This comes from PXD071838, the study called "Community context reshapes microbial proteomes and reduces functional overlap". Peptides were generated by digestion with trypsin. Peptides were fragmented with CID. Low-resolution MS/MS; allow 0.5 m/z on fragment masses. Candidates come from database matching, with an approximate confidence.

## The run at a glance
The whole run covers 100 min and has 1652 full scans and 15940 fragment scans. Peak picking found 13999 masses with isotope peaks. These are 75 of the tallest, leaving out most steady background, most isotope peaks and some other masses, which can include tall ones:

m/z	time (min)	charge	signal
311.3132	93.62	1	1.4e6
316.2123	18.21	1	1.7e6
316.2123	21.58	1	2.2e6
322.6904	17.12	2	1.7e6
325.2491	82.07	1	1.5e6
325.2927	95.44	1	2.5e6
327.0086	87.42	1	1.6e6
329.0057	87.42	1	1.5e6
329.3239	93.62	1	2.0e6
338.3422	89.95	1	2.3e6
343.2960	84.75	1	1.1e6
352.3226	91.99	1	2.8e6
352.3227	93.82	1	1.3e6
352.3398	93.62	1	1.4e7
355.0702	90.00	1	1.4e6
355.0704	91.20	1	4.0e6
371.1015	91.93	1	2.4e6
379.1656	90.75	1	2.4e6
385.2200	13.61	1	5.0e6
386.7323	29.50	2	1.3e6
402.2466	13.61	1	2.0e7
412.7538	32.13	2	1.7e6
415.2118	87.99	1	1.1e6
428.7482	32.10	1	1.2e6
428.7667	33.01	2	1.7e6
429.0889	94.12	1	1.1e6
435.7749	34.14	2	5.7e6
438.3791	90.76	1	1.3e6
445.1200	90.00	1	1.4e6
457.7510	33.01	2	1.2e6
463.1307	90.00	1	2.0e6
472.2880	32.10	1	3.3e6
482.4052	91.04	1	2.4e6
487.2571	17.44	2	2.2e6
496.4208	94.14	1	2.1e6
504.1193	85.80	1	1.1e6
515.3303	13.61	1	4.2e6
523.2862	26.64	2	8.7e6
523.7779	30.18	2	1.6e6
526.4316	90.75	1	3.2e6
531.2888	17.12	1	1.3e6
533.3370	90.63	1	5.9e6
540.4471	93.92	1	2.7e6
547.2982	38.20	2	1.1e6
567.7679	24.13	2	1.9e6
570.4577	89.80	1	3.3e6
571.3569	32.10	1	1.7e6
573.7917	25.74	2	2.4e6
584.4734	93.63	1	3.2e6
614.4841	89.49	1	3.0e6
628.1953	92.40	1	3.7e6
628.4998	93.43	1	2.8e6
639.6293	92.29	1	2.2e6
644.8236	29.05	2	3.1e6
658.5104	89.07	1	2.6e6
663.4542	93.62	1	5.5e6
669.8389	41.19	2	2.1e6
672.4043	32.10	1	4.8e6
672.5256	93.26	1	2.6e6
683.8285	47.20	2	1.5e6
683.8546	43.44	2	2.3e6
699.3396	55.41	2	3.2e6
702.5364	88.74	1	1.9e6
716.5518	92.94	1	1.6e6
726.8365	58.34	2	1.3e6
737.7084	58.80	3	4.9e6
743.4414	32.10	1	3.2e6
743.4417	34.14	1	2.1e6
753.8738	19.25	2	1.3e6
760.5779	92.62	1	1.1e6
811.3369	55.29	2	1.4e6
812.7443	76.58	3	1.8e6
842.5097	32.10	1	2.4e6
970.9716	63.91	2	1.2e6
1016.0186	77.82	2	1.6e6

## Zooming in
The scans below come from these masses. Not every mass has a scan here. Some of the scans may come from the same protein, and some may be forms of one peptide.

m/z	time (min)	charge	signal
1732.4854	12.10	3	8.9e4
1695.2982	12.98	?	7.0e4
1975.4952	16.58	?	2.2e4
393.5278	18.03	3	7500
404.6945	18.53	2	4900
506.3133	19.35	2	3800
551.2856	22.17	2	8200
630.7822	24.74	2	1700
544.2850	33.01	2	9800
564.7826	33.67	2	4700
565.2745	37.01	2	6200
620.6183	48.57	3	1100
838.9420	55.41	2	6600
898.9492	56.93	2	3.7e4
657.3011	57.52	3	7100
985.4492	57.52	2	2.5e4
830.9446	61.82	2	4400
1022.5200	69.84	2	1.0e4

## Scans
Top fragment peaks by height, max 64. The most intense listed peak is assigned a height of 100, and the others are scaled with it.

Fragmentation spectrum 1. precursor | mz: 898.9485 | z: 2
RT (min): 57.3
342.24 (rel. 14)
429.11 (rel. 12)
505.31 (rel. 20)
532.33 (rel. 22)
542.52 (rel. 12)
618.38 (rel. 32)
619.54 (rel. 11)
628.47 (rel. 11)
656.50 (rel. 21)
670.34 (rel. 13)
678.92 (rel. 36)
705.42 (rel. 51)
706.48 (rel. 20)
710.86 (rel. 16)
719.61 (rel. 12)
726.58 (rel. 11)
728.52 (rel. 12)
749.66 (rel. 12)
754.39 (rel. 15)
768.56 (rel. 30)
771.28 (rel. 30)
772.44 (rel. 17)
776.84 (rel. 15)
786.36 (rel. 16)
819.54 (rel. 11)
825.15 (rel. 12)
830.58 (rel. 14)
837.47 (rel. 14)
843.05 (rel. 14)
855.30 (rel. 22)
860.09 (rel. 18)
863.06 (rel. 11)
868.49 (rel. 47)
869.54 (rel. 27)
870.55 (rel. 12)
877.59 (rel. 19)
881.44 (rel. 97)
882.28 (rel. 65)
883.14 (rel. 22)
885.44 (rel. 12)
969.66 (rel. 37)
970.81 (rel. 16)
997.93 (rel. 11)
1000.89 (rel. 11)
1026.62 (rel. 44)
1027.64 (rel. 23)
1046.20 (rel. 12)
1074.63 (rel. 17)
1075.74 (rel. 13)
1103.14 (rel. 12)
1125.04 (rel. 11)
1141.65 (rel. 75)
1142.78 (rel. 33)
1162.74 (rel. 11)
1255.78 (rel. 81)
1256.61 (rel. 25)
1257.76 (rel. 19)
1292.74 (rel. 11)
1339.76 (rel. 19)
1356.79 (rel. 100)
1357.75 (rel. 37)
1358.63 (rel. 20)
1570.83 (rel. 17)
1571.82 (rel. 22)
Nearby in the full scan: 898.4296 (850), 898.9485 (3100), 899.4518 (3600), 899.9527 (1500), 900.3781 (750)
Matched peaks: 505.31 (y5), 618.38 (y6 +L), 705.42 (y7 +S), 868.49 (y8 +Y), 969.66 (y9 +T), 1026.62 (y10 +G), 1141.65 (y11 +N(deam)), 1255.78 (y12 +N), 1356.79 (y13 +T), 678.92 (y13++), 728.52 (y14++ +V), 1570.83 (y15 +D), 342.24 (b3 +IID), 542.52 (b5 +VT), 656.50 (b6 +N), 771.28 (b7 +N(deam)), 1292.74 (b12), 1339.76 (y13-NH3), 754.39 (b7-NH3), 1074.63 (b10-H2O), 1162.74 (b11-NH3), 628.47 (a6 or y12++), 619.54 (y6 isotope), 706.48 (y7 isotope), 772.44 (b7 isotope), 869.54 (y8 isotope), 970.81 (y9 isotope), 1027.64 (y10 isotope), 1075.74 (b10-H2O isotope), 1142.78 (y11 isotope), 1256.61 (y12 isotope), 1357.75 (y13 isotope)
Call: IIDVTNN(deam)GTYSLTDAAK
Reliability: 0.99
Protein: ABC-2 type transport system permease protein (SAMN02745229_01064, A0A1M5WLI4, Butyrivibrio fibrisolvens)

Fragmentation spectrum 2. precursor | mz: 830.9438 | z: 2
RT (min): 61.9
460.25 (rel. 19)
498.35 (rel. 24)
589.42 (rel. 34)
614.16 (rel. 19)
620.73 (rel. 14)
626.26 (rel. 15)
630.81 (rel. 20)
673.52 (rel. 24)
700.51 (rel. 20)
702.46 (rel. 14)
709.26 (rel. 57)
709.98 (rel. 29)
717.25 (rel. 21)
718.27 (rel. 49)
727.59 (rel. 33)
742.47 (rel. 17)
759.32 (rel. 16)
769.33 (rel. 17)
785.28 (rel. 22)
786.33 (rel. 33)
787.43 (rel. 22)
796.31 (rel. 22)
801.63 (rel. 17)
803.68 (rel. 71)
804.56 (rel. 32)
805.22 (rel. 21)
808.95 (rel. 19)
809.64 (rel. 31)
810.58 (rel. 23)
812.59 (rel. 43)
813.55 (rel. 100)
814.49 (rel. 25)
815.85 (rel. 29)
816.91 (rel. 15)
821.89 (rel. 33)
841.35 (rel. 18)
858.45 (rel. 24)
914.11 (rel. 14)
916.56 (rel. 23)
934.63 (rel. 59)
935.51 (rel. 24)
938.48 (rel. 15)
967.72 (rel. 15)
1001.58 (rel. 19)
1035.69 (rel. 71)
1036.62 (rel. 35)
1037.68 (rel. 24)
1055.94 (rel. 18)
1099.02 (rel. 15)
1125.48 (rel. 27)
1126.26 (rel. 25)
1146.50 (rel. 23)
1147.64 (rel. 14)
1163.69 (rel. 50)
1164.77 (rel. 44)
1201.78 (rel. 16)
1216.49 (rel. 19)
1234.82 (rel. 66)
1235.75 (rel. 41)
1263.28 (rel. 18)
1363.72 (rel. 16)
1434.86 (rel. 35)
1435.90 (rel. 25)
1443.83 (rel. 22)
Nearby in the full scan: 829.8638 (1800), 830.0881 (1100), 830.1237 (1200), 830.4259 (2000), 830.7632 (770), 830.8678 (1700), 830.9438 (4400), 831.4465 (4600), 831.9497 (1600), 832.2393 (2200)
Matched peaks: 589.42 (y5), 702.46 (y6 +L), 803.68 (y7 +T), 934.63 (y8 +M), 1035.69 (y9 +T), 1163.69 (y10 +Q), 1234.82 (y11 +A), 1363.72 (y12 +E), 1434.86 (y13 +A), 718.27 (y13++), 498.35 (b5), 727.59 (b7 +QT), 858.45 (b8 +M), 1201.78 (b11 +TLE), 1443.83 (b13 +EL), 821.89 (prec-H2O++), 804.56 (y7 isotope), 935.51 (y8 isotope), 1036.62 (y9 isotope), 1164.77 (y10 isotope), 1235.75 (y11 isotope), 1435.90 (y13 isotope)
Call: IIAEAQTMTLEELAK
Reliability: 0.99
Protein: ABC-type glycerol-3-phosphate transport system, substrate-binding protein (SAMN02745229_03482, A0A1M6DAI9, Butyrivibrio fibrisolvens)

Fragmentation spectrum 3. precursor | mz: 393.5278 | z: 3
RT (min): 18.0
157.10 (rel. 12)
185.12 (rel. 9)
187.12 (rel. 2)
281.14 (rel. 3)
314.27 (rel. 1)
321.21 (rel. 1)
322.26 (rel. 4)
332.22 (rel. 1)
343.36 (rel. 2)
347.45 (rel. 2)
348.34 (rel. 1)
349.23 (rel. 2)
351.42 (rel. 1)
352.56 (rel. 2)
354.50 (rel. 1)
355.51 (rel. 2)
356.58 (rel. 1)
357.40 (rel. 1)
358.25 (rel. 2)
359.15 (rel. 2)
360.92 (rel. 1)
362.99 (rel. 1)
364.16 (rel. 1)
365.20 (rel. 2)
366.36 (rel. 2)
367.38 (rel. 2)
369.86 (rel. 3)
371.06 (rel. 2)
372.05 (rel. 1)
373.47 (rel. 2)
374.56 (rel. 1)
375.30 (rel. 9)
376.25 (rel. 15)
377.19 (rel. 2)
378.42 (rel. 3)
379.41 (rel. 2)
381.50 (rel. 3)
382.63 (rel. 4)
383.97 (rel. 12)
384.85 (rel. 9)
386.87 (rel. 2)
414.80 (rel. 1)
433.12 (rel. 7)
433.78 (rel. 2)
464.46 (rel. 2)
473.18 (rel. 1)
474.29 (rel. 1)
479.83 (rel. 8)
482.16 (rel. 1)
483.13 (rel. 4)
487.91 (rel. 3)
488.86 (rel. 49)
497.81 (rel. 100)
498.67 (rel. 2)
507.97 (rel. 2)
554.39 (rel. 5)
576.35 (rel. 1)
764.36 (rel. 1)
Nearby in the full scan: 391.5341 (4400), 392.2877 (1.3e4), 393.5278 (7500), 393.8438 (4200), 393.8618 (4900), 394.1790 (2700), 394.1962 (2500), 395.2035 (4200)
Matched peaks: 382.63 (y6++), 433.12 (y7++ +T), 497.81 (y8++ +E), 554.39 (y9++ +I), 185.12 (b2 +AI), 483.13 (y4-NH3), 488.86 (y8-H2O++), 157.10 (a2)
Call: AIETTYEHSK
Reliability: 0.99
Protein: ABC-type glycerol-3-phosphate transport system, substrate-binding protein (SAMN02745229_03482, A0A1M6DAI9, Butyrivibrio fibrisolvens)

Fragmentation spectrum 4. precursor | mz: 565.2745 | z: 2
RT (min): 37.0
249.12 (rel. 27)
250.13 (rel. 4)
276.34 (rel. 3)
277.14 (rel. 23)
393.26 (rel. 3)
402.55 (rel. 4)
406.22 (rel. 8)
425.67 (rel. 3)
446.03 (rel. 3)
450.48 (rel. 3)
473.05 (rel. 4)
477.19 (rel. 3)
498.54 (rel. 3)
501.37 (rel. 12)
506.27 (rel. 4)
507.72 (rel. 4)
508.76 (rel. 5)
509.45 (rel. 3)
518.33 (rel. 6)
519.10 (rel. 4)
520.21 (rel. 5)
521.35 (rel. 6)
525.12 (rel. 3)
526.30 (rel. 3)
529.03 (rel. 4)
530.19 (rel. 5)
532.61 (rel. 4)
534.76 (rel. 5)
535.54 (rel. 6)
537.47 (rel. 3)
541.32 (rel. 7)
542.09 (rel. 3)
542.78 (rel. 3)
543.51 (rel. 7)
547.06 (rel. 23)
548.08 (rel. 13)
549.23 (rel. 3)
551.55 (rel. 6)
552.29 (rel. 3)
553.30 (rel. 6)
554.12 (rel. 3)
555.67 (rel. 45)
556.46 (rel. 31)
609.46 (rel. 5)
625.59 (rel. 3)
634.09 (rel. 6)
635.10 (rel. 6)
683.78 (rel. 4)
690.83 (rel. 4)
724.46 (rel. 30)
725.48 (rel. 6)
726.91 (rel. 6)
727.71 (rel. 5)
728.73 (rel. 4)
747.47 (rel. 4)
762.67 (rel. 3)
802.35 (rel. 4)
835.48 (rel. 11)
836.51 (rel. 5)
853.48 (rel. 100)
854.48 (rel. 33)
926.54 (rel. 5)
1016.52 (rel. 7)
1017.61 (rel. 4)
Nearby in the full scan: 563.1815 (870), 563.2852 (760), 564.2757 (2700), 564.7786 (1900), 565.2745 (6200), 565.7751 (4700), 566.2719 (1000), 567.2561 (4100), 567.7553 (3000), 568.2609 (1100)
Matched peaks: 276.34 (y2 +EK), 552.29 (y4 +YI), 609.46 (y5 +G), 724.46 (y6 +N(deam)), 853.48 (y7 +E), 1016.52 (y8 +Y), 277.14 (b2 +LY), 406.22 (b3 +E), 521.35 (b4 +N(deam)), 835.48 (y7-H2O), 249.12 (a2), 725.48 (y6 isotope), 1017.61 (y8 isotope)
Call: LYEN(deam)GYIEK
Reliability: 0.99
Protein: Methionyl-tRNA synthetase (SAMN02745229_03017, A0A1M6AS48, Butyrivibrio fibrisolvens)

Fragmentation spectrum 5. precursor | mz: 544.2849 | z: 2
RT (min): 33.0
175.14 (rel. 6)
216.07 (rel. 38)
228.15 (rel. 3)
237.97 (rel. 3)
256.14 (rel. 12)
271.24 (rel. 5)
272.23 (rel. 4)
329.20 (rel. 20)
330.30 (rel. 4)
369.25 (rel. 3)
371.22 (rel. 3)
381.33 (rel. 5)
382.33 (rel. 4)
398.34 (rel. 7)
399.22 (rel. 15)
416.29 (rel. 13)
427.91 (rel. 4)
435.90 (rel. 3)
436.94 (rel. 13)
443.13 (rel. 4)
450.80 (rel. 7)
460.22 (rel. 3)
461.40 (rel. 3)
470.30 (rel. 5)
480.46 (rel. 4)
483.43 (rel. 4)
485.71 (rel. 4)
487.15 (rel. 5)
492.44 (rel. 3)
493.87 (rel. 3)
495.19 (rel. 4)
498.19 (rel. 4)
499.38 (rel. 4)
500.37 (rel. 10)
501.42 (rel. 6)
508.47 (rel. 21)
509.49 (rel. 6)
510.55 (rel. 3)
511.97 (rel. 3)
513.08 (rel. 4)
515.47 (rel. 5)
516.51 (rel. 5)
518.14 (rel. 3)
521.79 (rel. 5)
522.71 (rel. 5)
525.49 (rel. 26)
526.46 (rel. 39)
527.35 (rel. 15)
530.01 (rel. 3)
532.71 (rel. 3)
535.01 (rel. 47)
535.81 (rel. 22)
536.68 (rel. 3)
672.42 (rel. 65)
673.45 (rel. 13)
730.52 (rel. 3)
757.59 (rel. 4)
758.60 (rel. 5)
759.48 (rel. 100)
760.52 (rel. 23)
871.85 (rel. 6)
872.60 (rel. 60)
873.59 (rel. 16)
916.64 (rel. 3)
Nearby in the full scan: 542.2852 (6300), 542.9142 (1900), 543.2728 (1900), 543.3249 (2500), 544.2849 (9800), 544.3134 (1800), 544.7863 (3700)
Matched peaks: 672.42 (y6), 759.48 (y7 +S), 872.60 (y8 +I), 436.94 (y8++), 493.87 (y9++ +N), 216.07 (b2 +TN), 329.20 (b3 +I), 416.29 (b4 +S), 398.34 (b4-H2O), 399.22 (b4-NH3), 535.01 (prec-H2O++), 673.45 (y6 isotope), 760.52 (y7 isotope), 873.59 (y8 isotope)
Call: TNISPDEIAK
Reliability: 0.99
Protein: Sucrose phosphorylase (SAMN02745229_01878, A0A1M5Z0U6, Butyrivibrio fibrisolvens)

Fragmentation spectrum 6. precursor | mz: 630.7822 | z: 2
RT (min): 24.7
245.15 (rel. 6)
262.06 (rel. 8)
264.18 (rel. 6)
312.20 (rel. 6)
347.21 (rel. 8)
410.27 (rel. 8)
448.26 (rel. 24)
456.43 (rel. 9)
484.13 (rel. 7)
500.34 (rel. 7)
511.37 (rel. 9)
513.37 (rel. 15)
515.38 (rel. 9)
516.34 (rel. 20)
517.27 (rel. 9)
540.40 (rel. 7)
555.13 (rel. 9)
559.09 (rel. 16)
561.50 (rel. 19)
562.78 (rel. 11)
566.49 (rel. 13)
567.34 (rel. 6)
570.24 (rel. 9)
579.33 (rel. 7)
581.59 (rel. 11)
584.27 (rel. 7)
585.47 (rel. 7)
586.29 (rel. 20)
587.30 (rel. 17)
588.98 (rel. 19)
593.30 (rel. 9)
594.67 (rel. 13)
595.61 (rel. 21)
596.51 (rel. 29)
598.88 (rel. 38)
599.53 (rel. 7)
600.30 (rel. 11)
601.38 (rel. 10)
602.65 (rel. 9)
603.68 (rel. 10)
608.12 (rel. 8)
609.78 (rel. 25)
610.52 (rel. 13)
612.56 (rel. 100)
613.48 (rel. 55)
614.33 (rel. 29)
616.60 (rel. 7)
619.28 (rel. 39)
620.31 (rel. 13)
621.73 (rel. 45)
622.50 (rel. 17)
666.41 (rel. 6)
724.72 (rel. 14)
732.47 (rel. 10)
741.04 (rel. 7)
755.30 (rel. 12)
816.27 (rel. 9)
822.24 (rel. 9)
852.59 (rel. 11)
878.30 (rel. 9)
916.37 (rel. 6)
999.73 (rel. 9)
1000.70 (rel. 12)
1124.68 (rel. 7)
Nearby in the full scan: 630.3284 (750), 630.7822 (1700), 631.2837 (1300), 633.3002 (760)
Matched peaks: 347.21 (y3 +AEK), 448.26 (y4 +T), 561.50 (y5 +L), 724.72 (y6 +Y), 852.59 (y7 +Q), 999.73 (y8 +M(ox)), 500.34 (y8++), 262.06 (b2 +M(ox)N), 245.15 (b2-NH3), 621.73 (prec-H2O++)
Call: M(ox)NM(ox)QYLTAEK
Reliability: 0.90
Protein: Sucrose phosphorylase (SAMN02745229_01878, A0A1M5Z0U6, Butyrivibrio fibrisolvens)

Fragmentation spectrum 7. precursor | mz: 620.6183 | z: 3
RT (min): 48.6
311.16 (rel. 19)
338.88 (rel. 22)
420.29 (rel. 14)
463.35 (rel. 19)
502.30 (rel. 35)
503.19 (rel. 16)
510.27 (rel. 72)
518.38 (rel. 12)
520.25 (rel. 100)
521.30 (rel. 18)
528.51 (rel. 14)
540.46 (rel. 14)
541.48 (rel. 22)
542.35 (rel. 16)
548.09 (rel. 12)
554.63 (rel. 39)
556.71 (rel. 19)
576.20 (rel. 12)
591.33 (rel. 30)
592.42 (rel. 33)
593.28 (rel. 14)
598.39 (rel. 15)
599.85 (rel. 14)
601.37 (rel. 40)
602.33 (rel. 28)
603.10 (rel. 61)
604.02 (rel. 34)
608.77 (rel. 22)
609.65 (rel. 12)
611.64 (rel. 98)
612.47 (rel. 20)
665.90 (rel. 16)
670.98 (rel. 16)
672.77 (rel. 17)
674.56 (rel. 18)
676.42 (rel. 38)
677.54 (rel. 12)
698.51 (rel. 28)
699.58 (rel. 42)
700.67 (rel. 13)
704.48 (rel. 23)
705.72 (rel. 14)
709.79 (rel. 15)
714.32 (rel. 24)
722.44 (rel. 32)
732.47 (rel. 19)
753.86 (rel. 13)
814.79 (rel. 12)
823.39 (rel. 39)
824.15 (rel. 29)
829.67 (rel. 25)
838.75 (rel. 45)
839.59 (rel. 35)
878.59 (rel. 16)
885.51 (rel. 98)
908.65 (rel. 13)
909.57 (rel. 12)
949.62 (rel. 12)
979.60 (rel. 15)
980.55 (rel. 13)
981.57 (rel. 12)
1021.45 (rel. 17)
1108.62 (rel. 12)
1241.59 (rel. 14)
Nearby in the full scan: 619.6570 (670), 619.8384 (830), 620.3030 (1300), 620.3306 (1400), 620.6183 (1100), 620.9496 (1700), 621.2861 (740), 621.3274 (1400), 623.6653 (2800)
Matched peaks: 463.35 (y4), 520.25 (y5 +G), 676.42 (y7 +GV), 338.88 (y7++), 420.29 (y8++ +Y), 608.77 (y12++), 665.90 (y13++ +N(deam)), 709.79 (y14++ +S), 838.75 (y16++ +EE), 1021.45 (b10), 1241.59 (b12 +YG), 670.98 (b13++ +V), 699.58 (b14++ +G), 521.30 (y5 isotope), 677.54 (y7 isotope)
Call: AIEESN(deam)GATFYGVGNSSR
Reliability: 0.75
Protein: ABC-type glycerol-3-phosphate transport system, substrate-binding protein (SAMN02745229_03482, A0A1M6DAI9, Butyrivibrio fibrisolvens), if the peptide is right

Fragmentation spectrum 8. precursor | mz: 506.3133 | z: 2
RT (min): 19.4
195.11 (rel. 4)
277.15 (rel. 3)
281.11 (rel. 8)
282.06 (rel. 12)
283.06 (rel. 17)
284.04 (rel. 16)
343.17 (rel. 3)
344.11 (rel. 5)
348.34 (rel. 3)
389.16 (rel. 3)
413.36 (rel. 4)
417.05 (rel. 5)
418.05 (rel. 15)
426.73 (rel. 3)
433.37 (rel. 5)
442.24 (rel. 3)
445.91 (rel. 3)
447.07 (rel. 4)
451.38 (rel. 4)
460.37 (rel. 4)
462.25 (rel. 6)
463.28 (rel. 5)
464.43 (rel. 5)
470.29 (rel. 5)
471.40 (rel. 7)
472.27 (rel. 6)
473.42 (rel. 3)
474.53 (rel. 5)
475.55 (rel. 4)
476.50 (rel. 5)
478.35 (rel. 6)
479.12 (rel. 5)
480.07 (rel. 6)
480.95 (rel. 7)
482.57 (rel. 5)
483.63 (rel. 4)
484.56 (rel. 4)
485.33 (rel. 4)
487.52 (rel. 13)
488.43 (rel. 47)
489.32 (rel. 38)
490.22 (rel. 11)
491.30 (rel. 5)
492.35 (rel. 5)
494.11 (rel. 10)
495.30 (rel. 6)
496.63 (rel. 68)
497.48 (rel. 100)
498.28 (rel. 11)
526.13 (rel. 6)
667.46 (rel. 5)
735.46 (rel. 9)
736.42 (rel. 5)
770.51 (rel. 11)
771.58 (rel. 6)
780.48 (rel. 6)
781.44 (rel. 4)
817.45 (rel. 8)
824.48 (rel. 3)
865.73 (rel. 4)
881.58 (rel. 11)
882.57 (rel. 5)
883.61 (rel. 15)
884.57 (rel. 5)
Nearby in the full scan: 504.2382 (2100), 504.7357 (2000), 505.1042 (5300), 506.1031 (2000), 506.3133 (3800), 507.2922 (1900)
Matched peaks: 770.51 (y7), 883.61 (y8 +L), 343.17 (a3), 497.48 (prec-H2O++), 771.58 (y7 isotope), 884.57 (y8 isotope)
Call: KLEQPVVAK
Reliability: 0.85
Protein: Sucrose phosphorylase (SAMN02745229_01878, A0A1M5Z0U6, Butyrivibrio fibrisolvens)

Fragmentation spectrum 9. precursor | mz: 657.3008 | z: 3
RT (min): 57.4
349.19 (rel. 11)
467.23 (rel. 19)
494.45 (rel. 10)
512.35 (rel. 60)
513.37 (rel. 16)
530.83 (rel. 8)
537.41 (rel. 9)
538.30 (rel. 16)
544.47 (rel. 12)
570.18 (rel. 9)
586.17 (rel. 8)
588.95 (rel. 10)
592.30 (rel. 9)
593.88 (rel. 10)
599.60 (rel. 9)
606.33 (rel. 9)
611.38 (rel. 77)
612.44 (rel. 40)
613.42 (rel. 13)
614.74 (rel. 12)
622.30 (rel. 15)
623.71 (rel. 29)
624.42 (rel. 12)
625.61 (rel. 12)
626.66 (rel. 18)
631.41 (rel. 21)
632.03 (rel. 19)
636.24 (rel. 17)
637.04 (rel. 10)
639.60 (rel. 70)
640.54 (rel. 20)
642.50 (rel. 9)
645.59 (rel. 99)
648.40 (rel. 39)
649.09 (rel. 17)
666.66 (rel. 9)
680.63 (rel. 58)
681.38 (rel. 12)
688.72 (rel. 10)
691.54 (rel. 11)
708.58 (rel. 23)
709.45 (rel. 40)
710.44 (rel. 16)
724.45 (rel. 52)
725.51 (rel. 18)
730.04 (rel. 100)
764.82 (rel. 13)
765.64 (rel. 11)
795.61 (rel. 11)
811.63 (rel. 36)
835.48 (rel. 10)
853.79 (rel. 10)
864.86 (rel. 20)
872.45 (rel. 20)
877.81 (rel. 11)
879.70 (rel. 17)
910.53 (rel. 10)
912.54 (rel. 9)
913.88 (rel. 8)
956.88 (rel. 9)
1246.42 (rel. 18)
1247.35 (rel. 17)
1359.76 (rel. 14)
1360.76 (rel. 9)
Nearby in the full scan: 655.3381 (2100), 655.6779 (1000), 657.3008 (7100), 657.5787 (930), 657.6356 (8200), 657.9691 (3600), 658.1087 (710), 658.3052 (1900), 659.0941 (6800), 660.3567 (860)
Matched peaks: 349.19 (y3 +DSK), 512.35 (y4 +Y), 611.38 (y5 +V), 724.45 (y6 +I), 795.61 (y7 +A), 910.53 (y8 +D), 537.41 (y9++ +Y), 631.41 (y11++ +ST), 853.79 (y15++), 709.45 (b6), 530.83 (b9++ +STY), 1359.76 (b12 +DAI), 680.63 (b12++), 730.04 (b13++ +V), 811.63 (b14++ +Y), 912.54 (b16++ +DS), 592.30 (b5-H2O), 467.23 (a4), 513.37 (y4 isotope), 612.44 (y5 isotope), 710.44 (b6 isotope), 725.51 (y6 isotope)
Call: YTTEDVSTYDAIVYDSK
Reliability: 0.99
Protein: ABC-2 type transport system permease protein (SAMN02745229_01064, A0A1M5WLI4, Butyrivibrio fibrisolvens)

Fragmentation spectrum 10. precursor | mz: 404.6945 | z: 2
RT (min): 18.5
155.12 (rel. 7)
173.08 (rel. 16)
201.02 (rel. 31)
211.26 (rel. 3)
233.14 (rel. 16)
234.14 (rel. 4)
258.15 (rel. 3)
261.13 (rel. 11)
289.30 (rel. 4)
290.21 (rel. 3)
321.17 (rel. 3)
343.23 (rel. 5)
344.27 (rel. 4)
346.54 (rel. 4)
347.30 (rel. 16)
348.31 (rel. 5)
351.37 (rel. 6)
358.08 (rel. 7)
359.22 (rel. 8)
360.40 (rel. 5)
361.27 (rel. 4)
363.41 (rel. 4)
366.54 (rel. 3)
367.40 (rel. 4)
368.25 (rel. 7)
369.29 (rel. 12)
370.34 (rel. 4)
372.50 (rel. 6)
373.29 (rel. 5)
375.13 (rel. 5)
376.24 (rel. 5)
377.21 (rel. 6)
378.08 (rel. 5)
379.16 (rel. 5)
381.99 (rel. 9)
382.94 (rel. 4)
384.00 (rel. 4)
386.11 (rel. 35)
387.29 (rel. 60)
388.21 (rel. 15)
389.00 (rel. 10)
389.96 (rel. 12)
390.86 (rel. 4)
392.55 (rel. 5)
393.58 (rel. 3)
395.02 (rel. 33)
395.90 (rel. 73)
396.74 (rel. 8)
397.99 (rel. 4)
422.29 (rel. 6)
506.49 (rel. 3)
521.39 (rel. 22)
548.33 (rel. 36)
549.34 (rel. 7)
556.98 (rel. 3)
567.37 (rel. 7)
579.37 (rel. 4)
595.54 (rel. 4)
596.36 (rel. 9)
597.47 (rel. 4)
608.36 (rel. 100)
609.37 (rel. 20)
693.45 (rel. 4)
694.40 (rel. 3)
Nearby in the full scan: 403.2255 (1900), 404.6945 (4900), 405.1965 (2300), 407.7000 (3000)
Matched peaks: -
Call: unidentified

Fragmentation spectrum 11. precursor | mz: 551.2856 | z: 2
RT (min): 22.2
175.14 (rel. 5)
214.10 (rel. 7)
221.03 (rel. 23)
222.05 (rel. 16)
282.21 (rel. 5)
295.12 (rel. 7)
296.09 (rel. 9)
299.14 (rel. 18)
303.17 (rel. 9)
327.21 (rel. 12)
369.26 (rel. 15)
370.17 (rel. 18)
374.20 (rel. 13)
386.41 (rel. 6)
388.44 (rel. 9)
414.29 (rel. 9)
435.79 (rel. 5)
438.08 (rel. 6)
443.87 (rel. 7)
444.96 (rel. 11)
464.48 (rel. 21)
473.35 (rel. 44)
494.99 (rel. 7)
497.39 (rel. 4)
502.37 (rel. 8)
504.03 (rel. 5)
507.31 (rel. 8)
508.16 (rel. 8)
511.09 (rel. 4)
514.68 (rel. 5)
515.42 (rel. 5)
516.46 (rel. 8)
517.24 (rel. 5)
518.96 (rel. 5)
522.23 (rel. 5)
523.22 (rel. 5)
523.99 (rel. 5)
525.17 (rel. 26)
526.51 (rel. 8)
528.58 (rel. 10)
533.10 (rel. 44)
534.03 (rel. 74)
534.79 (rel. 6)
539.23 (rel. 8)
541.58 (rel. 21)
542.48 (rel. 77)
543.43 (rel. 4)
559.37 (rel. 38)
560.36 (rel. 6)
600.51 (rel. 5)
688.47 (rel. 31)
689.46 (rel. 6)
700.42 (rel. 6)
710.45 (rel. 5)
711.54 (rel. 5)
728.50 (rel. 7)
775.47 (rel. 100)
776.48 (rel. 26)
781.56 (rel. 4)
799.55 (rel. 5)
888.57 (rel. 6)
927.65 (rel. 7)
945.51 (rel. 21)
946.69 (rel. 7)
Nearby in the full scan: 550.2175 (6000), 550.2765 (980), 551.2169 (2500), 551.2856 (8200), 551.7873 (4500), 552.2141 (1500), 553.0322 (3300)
Matched peaks: 175.14 (y1 +R), 303.17 (y2 +Q), 374.20 (y3 +A), 502.37 (y4 +Q), 559.37 (y5 +G), 688.47 (y6 +E), 775.47 (y7 +S), 388.44 (y7++), 888.57 (y8 +L), 444.96 (y8++), 945.51 (y9 +G), 473.35 (y9++), 214.10 (b3 +GVG), 327.21 (b4 +L), 414.29 (b5 +S), 728.50 (b8 +EGQ), 799.55 (b9 +A), 710.45 (b8-H2O), 700.42 (a8), 542.48 (prec-H2O++), 560.36 (y5 isotope), 689.46 (y6 isotope), 776.48 (y7 isotope), 946.69 (y9 isotope)
Call: GVGLSEGQAQR
Reliability: 0.99
Protein: ABC-type multidrug transport system, ATPase and permease component (SAMN02745229_01612, A0A1M5YNG8, Butyrivibrio fibrisolvens)

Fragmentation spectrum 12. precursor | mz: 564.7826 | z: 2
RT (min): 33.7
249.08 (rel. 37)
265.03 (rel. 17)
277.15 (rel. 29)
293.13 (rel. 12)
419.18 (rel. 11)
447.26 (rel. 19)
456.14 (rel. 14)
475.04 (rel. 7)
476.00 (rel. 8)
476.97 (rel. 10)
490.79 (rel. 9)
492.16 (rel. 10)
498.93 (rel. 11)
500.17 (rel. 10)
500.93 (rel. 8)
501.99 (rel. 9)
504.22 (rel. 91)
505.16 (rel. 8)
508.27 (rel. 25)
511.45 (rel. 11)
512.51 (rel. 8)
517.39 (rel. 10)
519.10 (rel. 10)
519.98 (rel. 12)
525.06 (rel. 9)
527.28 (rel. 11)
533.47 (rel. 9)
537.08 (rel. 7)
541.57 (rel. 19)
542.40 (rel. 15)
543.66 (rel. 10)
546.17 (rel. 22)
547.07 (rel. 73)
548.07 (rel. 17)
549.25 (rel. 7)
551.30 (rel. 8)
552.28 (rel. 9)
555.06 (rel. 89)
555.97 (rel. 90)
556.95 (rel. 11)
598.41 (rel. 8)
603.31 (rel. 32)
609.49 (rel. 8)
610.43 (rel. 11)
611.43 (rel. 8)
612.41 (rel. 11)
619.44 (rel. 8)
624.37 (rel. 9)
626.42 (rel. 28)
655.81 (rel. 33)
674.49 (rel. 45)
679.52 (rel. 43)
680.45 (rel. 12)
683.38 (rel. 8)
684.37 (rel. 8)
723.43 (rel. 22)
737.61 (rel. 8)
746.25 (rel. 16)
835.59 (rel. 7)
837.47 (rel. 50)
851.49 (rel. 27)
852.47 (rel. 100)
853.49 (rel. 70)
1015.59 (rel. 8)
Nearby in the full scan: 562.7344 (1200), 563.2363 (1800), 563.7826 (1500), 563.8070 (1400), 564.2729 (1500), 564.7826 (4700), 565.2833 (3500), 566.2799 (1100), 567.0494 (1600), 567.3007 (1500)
Relative to scan 4, this peptide measures about 0.98 Da lighter. Recurring here: scan 4's b2, y4 and y5.
Matched peaks: 552.28 (y4), 609.49 (y5 +G), 723.43 (y6 +N), 852.47 (y7 +E), 1015.59 (y8 +Y), 508.27 (y8++), 277.15 (b2 +LY), 249.08 (a2), 555.97 (prec-H2O++)
Call: LYENGYIEK
Reliability: 0.99
Protein: Methionyl-tRNA synthetase (SAMN02745229_03017, A0A1M6AS48, Butyrivibrio fibrisolvens)

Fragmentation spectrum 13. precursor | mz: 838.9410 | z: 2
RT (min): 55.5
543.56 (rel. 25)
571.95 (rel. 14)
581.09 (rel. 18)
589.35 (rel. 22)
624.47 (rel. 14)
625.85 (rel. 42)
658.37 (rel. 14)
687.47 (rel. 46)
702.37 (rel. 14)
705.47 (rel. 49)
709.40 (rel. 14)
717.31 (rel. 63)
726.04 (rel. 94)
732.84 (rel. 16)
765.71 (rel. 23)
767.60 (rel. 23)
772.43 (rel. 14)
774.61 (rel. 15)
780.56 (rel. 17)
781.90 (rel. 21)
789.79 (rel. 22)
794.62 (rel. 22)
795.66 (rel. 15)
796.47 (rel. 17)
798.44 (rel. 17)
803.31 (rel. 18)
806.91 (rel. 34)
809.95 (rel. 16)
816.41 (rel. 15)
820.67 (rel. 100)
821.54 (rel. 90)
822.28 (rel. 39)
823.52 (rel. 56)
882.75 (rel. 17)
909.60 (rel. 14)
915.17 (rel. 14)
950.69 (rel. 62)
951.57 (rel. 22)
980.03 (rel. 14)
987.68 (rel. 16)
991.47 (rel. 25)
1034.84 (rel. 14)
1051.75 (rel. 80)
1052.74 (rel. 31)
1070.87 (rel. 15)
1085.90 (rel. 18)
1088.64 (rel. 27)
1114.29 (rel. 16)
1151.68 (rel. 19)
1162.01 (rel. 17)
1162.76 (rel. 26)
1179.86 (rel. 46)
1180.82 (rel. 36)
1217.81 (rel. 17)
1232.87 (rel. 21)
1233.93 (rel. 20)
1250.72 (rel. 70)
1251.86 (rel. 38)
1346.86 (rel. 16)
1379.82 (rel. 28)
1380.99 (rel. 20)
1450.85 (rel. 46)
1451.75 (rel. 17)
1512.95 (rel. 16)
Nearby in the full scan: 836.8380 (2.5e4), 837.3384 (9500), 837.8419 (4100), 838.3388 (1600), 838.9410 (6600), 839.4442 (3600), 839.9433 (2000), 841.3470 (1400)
Against scan 2, the neutral mass is about 15.99 Da heavier. The peaks in common include that scan's y5 and y6. Shifted by that mass: that scan's b11 to 1217.81, y8 to 950.69, y9 to 1051.75, y10 to 1179.86, y11 to 1250.72.
Matched peaks: 589.35 (y5), 702.37 (y6 +L), 950.69 (y8 +M(ox)T), 1051.75 (y9 +T), 1179.86 (y10 +Q), 1250.72 (y11 +A), 625.85 (y11++), 1379.82 (y12 +E), 1450.85 (y13 +A), 726.04 (y13++), 1088.64 (b10), 1217.81 (b11 +E), 1346.86 (b12 +E), 1162.76 (y10-NH3), 709.40 (b7-H2O), 1512.95 (b14-H2O), 951.57 (y8 isotope), 1052.74 (y9 isotope), 1180.82 (y10 isotope), 1251.86 (y11 isotope), 1380.99 (y12 isotope), 1451.75 (y13 isotope)
Call: IIAEAQTM(ox)TLEELAK
Reliability: 0.99
Protein: ABC-type glycerol-3-phosphate transport system, substrate-binding protein (SAMN02745229_03482, A0A1M6DAI9, Butyrivibrio fibrisolvens)

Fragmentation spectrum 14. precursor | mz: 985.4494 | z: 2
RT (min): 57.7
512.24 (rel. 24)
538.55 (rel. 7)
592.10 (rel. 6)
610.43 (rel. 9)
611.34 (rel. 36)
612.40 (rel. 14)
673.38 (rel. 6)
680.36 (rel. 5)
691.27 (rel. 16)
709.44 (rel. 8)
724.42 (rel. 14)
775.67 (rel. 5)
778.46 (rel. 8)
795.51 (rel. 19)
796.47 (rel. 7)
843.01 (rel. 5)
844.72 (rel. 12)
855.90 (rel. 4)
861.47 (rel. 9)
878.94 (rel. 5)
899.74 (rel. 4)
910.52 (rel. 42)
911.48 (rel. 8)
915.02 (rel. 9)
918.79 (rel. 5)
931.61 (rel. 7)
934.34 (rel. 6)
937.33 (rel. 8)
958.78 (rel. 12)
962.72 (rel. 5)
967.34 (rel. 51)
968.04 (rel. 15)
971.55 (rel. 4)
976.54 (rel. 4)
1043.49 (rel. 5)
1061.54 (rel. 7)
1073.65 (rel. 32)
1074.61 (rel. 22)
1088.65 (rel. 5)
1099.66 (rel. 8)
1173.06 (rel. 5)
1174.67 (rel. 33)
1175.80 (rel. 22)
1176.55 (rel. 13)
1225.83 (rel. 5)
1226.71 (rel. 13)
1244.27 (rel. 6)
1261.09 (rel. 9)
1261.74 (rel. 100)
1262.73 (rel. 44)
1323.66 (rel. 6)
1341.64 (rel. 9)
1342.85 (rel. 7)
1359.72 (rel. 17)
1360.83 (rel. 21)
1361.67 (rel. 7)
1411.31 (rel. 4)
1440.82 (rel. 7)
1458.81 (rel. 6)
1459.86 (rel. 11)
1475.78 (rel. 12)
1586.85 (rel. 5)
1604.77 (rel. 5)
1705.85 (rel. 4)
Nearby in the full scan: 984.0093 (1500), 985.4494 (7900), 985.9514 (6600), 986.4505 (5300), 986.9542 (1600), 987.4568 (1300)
The same neutral mass as scan 9, at another charge and at about the same time. Recurring here: scan 9's b6, b12, y4, y5, y6, y7 and y8.
Matched peaks: 512.24 (y4), 611.34 (y5 +V), 724.42 (y6 +I), 795.51 (y7 +A), 910.52 (y8 +D), 1073.65 (y9 +Y), 1174.67 (y10 +T), 1261.74 (y11 +S), 1360.83 (y12 +V), 1475.78 (y13 +D), 1705.85 (y15 +TE), 610.43 (b5), 709.44 (b6 +V), 796.47 (b7 +S), 1359.72 (b12), 1586.85 (y14-H2O), 844.72 (y15-H2O++), 691.27 (b6-H2O), 1043.49 (b9-NH3), 1341.64 (b12-H2O), 1440.82 (b13-H2O), 778.46 (b7-H2O or y7-NH3), 976.54 (prec-H2O++), 612.40 (y5 isotope), 911.48 (y8 isotope), 1074.61 (y9 isotope), 1175.80 (y10 isotope), 1262.73 (y11 isotope), 1361.67 (y12 isotope)
Call: YTTEDVSTYDAIVYDSK
Reliability: 0.99
Protein: ABC-2 type transport system permease protein (SAMN02745229_01064, A0A1M5WLI4, Butyrivibrio fibrisolvens)

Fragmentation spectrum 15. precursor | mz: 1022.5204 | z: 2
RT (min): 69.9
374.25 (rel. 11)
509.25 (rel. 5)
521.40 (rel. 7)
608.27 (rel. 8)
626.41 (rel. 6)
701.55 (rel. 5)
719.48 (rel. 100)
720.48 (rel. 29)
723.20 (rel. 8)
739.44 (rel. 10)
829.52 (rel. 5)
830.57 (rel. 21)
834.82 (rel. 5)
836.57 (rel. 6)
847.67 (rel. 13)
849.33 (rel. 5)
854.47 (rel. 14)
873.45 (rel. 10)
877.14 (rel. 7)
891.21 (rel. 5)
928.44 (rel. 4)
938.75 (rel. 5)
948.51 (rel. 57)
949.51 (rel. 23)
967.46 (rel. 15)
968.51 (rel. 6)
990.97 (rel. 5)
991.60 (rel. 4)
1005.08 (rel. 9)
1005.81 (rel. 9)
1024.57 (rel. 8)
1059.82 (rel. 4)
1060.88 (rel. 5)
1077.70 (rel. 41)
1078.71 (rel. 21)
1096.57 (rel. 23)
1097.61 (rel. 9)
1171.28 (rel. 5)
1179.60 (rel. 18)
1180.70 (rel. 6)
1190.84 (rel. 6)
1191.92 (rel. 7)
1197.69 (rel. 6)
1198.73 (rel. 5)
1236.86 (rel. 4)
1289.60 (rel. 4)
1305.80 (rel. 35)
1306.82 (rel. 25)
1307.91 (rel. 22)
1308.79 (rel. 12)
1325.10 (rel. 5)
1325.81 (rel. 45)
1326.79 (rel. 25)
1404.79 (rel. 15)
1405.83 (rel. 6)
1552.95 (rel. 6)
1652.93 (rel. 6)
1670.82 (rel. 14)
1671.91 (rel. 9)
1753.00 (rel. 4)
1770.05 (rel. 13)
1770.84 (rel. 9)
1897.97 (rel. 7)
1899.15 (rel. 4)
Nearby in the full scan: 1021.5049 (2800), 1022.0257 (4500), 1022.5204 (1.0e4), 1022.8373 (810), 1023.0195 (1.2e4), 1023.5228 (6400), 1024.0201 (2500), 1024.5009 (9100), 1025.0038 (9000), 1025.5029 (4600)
Matched peaks: 374.25 (y3 +VQK), 521.40 (y4 +F), 719.48 (y6 +PT), 847.67 (y7 +Q), 948.51 (y8 +T), 1077.70 (y9 +E), 1190.84 (y10 +L), 1305.80 (y11 +D), 1404.79 (y12 +V), 739.44 (b6), 854.47 (b7 +D), 967.46 (b8 +L), 1096.57 (b9 +E), 1197.69 (b10 +T), 1325.81 (b11 +Q), 1670.82 (b14 +PTF), 1770.05 (b15 +V), 1897.97 (b16 +Q), 701.55 (y6-H2O), 829.52 (y7-H2O), 830.57 (y7-NH3), 1059.82 (y9-H2O), 836.57 (b7-H2O), 1179.60 (b10-H2O), 1652.93 (b14-H2O), 1753.00 (b15-NH3), 720.48 (y6 isotope), 968.51 (b8 isotope), 1078.71 (y9 isotope), 1097.61 (b9 isotope), 1180.70 (b10-H2O isotope), 1198.73 (b10 isotope), 1306.82 (y11 isotope), 1326.79 (b11 isotope), 1671.91 (b14 isotope), 1899.15 (b16 isotope)
Call: ISYEFVDLETQPTFVQK
Reliability: 0.99
Protein: ABC-2 type transport system permease protein (SAMN02745229_01064, A0A1M5WLI4, Butyrivibrio fibrisolvens)

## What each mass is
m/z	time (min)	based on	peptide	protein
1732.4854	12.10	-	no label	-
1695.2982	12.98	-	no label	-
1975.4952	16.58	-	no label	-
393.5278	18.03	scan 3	AIETTYEHSK	ABC-type glycerol-3-phosphate transport system, substrate-binding protein (A0A1M6DAI9)
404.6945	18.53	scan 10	no label	-
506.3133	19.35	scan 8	KLEQPVVAK	Sucrose phosphorylase (A0A1M5Z0U6)
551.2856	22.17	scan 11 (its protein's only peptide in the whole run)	GVGLSEGQAQR	ABC-type multidrug transport system, ATPase and permease component (A0A1M5YNG8) (rests on one peptide)
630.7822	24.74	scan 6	M(ox)NM(ox)QYLTAEK	Sucrose phosphorylase (A0A1M5Z0U6)
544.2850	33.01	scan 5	TNISPDEIAK	Sucrose phosphorylase (A0A1M5Z0U6)
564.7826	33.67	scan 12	LYENGYIEK	Methionyl-tRNA synthetase (A0A1M6AS48)
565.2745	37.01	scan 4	LYEN(deam)GYIEK	Methionyl-tRNA synthetase (A0A1M6AS48)
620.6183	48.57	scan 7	AIEESN(deam)GATFYGVGNSSR (uncertain)	ABC-type glycerol-3-phosphate transport system, substrate-binding protein (A0A1M6DAI9), if the peptide is right
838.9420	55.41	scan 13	IIAEAQTM(ox)TLEELAK	ABC-type glycerol-3-phosphate transport system, substrate-binding protein (A0A1M6DAI9)
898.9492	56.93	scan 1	IIDVTNN(deam)GTYSLTDAAK	ABC-2 type transport system permease protein (A0A1M5WLI4)
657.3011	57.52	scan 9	YTTEDVSTYDAIVYDSK	ABC-2 type transport system permease protein (A0A1M5WLI4)
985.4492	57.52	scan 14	YTTEDVSTYDAIVYDSK	ABC-2 type transport system permease protein (A0A1M5WLI4)
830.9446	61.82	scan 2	IIAEAQTMTLEELAK	ABC-type glycerol-3-phosphate transport system, substrate-binding protein (A0A1M6DAI9)
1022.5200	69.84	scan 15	ISYEFVDLETQPTFVQK	ABC-2 type transport system permease protein (A0A1M5WLI4)

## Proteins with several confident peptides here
- Scans 1, 9, 14 and 15: 3 peptides of ABC-2 type transport system permease protein (SAMN02745229_01064, A0A1M5WLI4, Butyrivibrio fibrisolvens). These scans cover residues 275-291 and 335-368 of its 718 residues.
- Scans 2, 3 and 13: 2 peptides of ABC-type glycerol-3-phosphate transport system, substrate-binding protein (SAMN02745229_03482, A0A1M6DAI9, Butyrivibrio fibrisolvens). These scans cover residues 66-80 and 409-418 of its 477 residues. Scan 7 may belong here too.
- Scans 5, 6 and 8: 3 peptides of Sucrose phosphorylase (SAMN02745229_01878, A0A1M5Z0U6, Butyrivibrio fibrisolvens). These scans cover residues 189-198 and 480-498 of its 554 residues.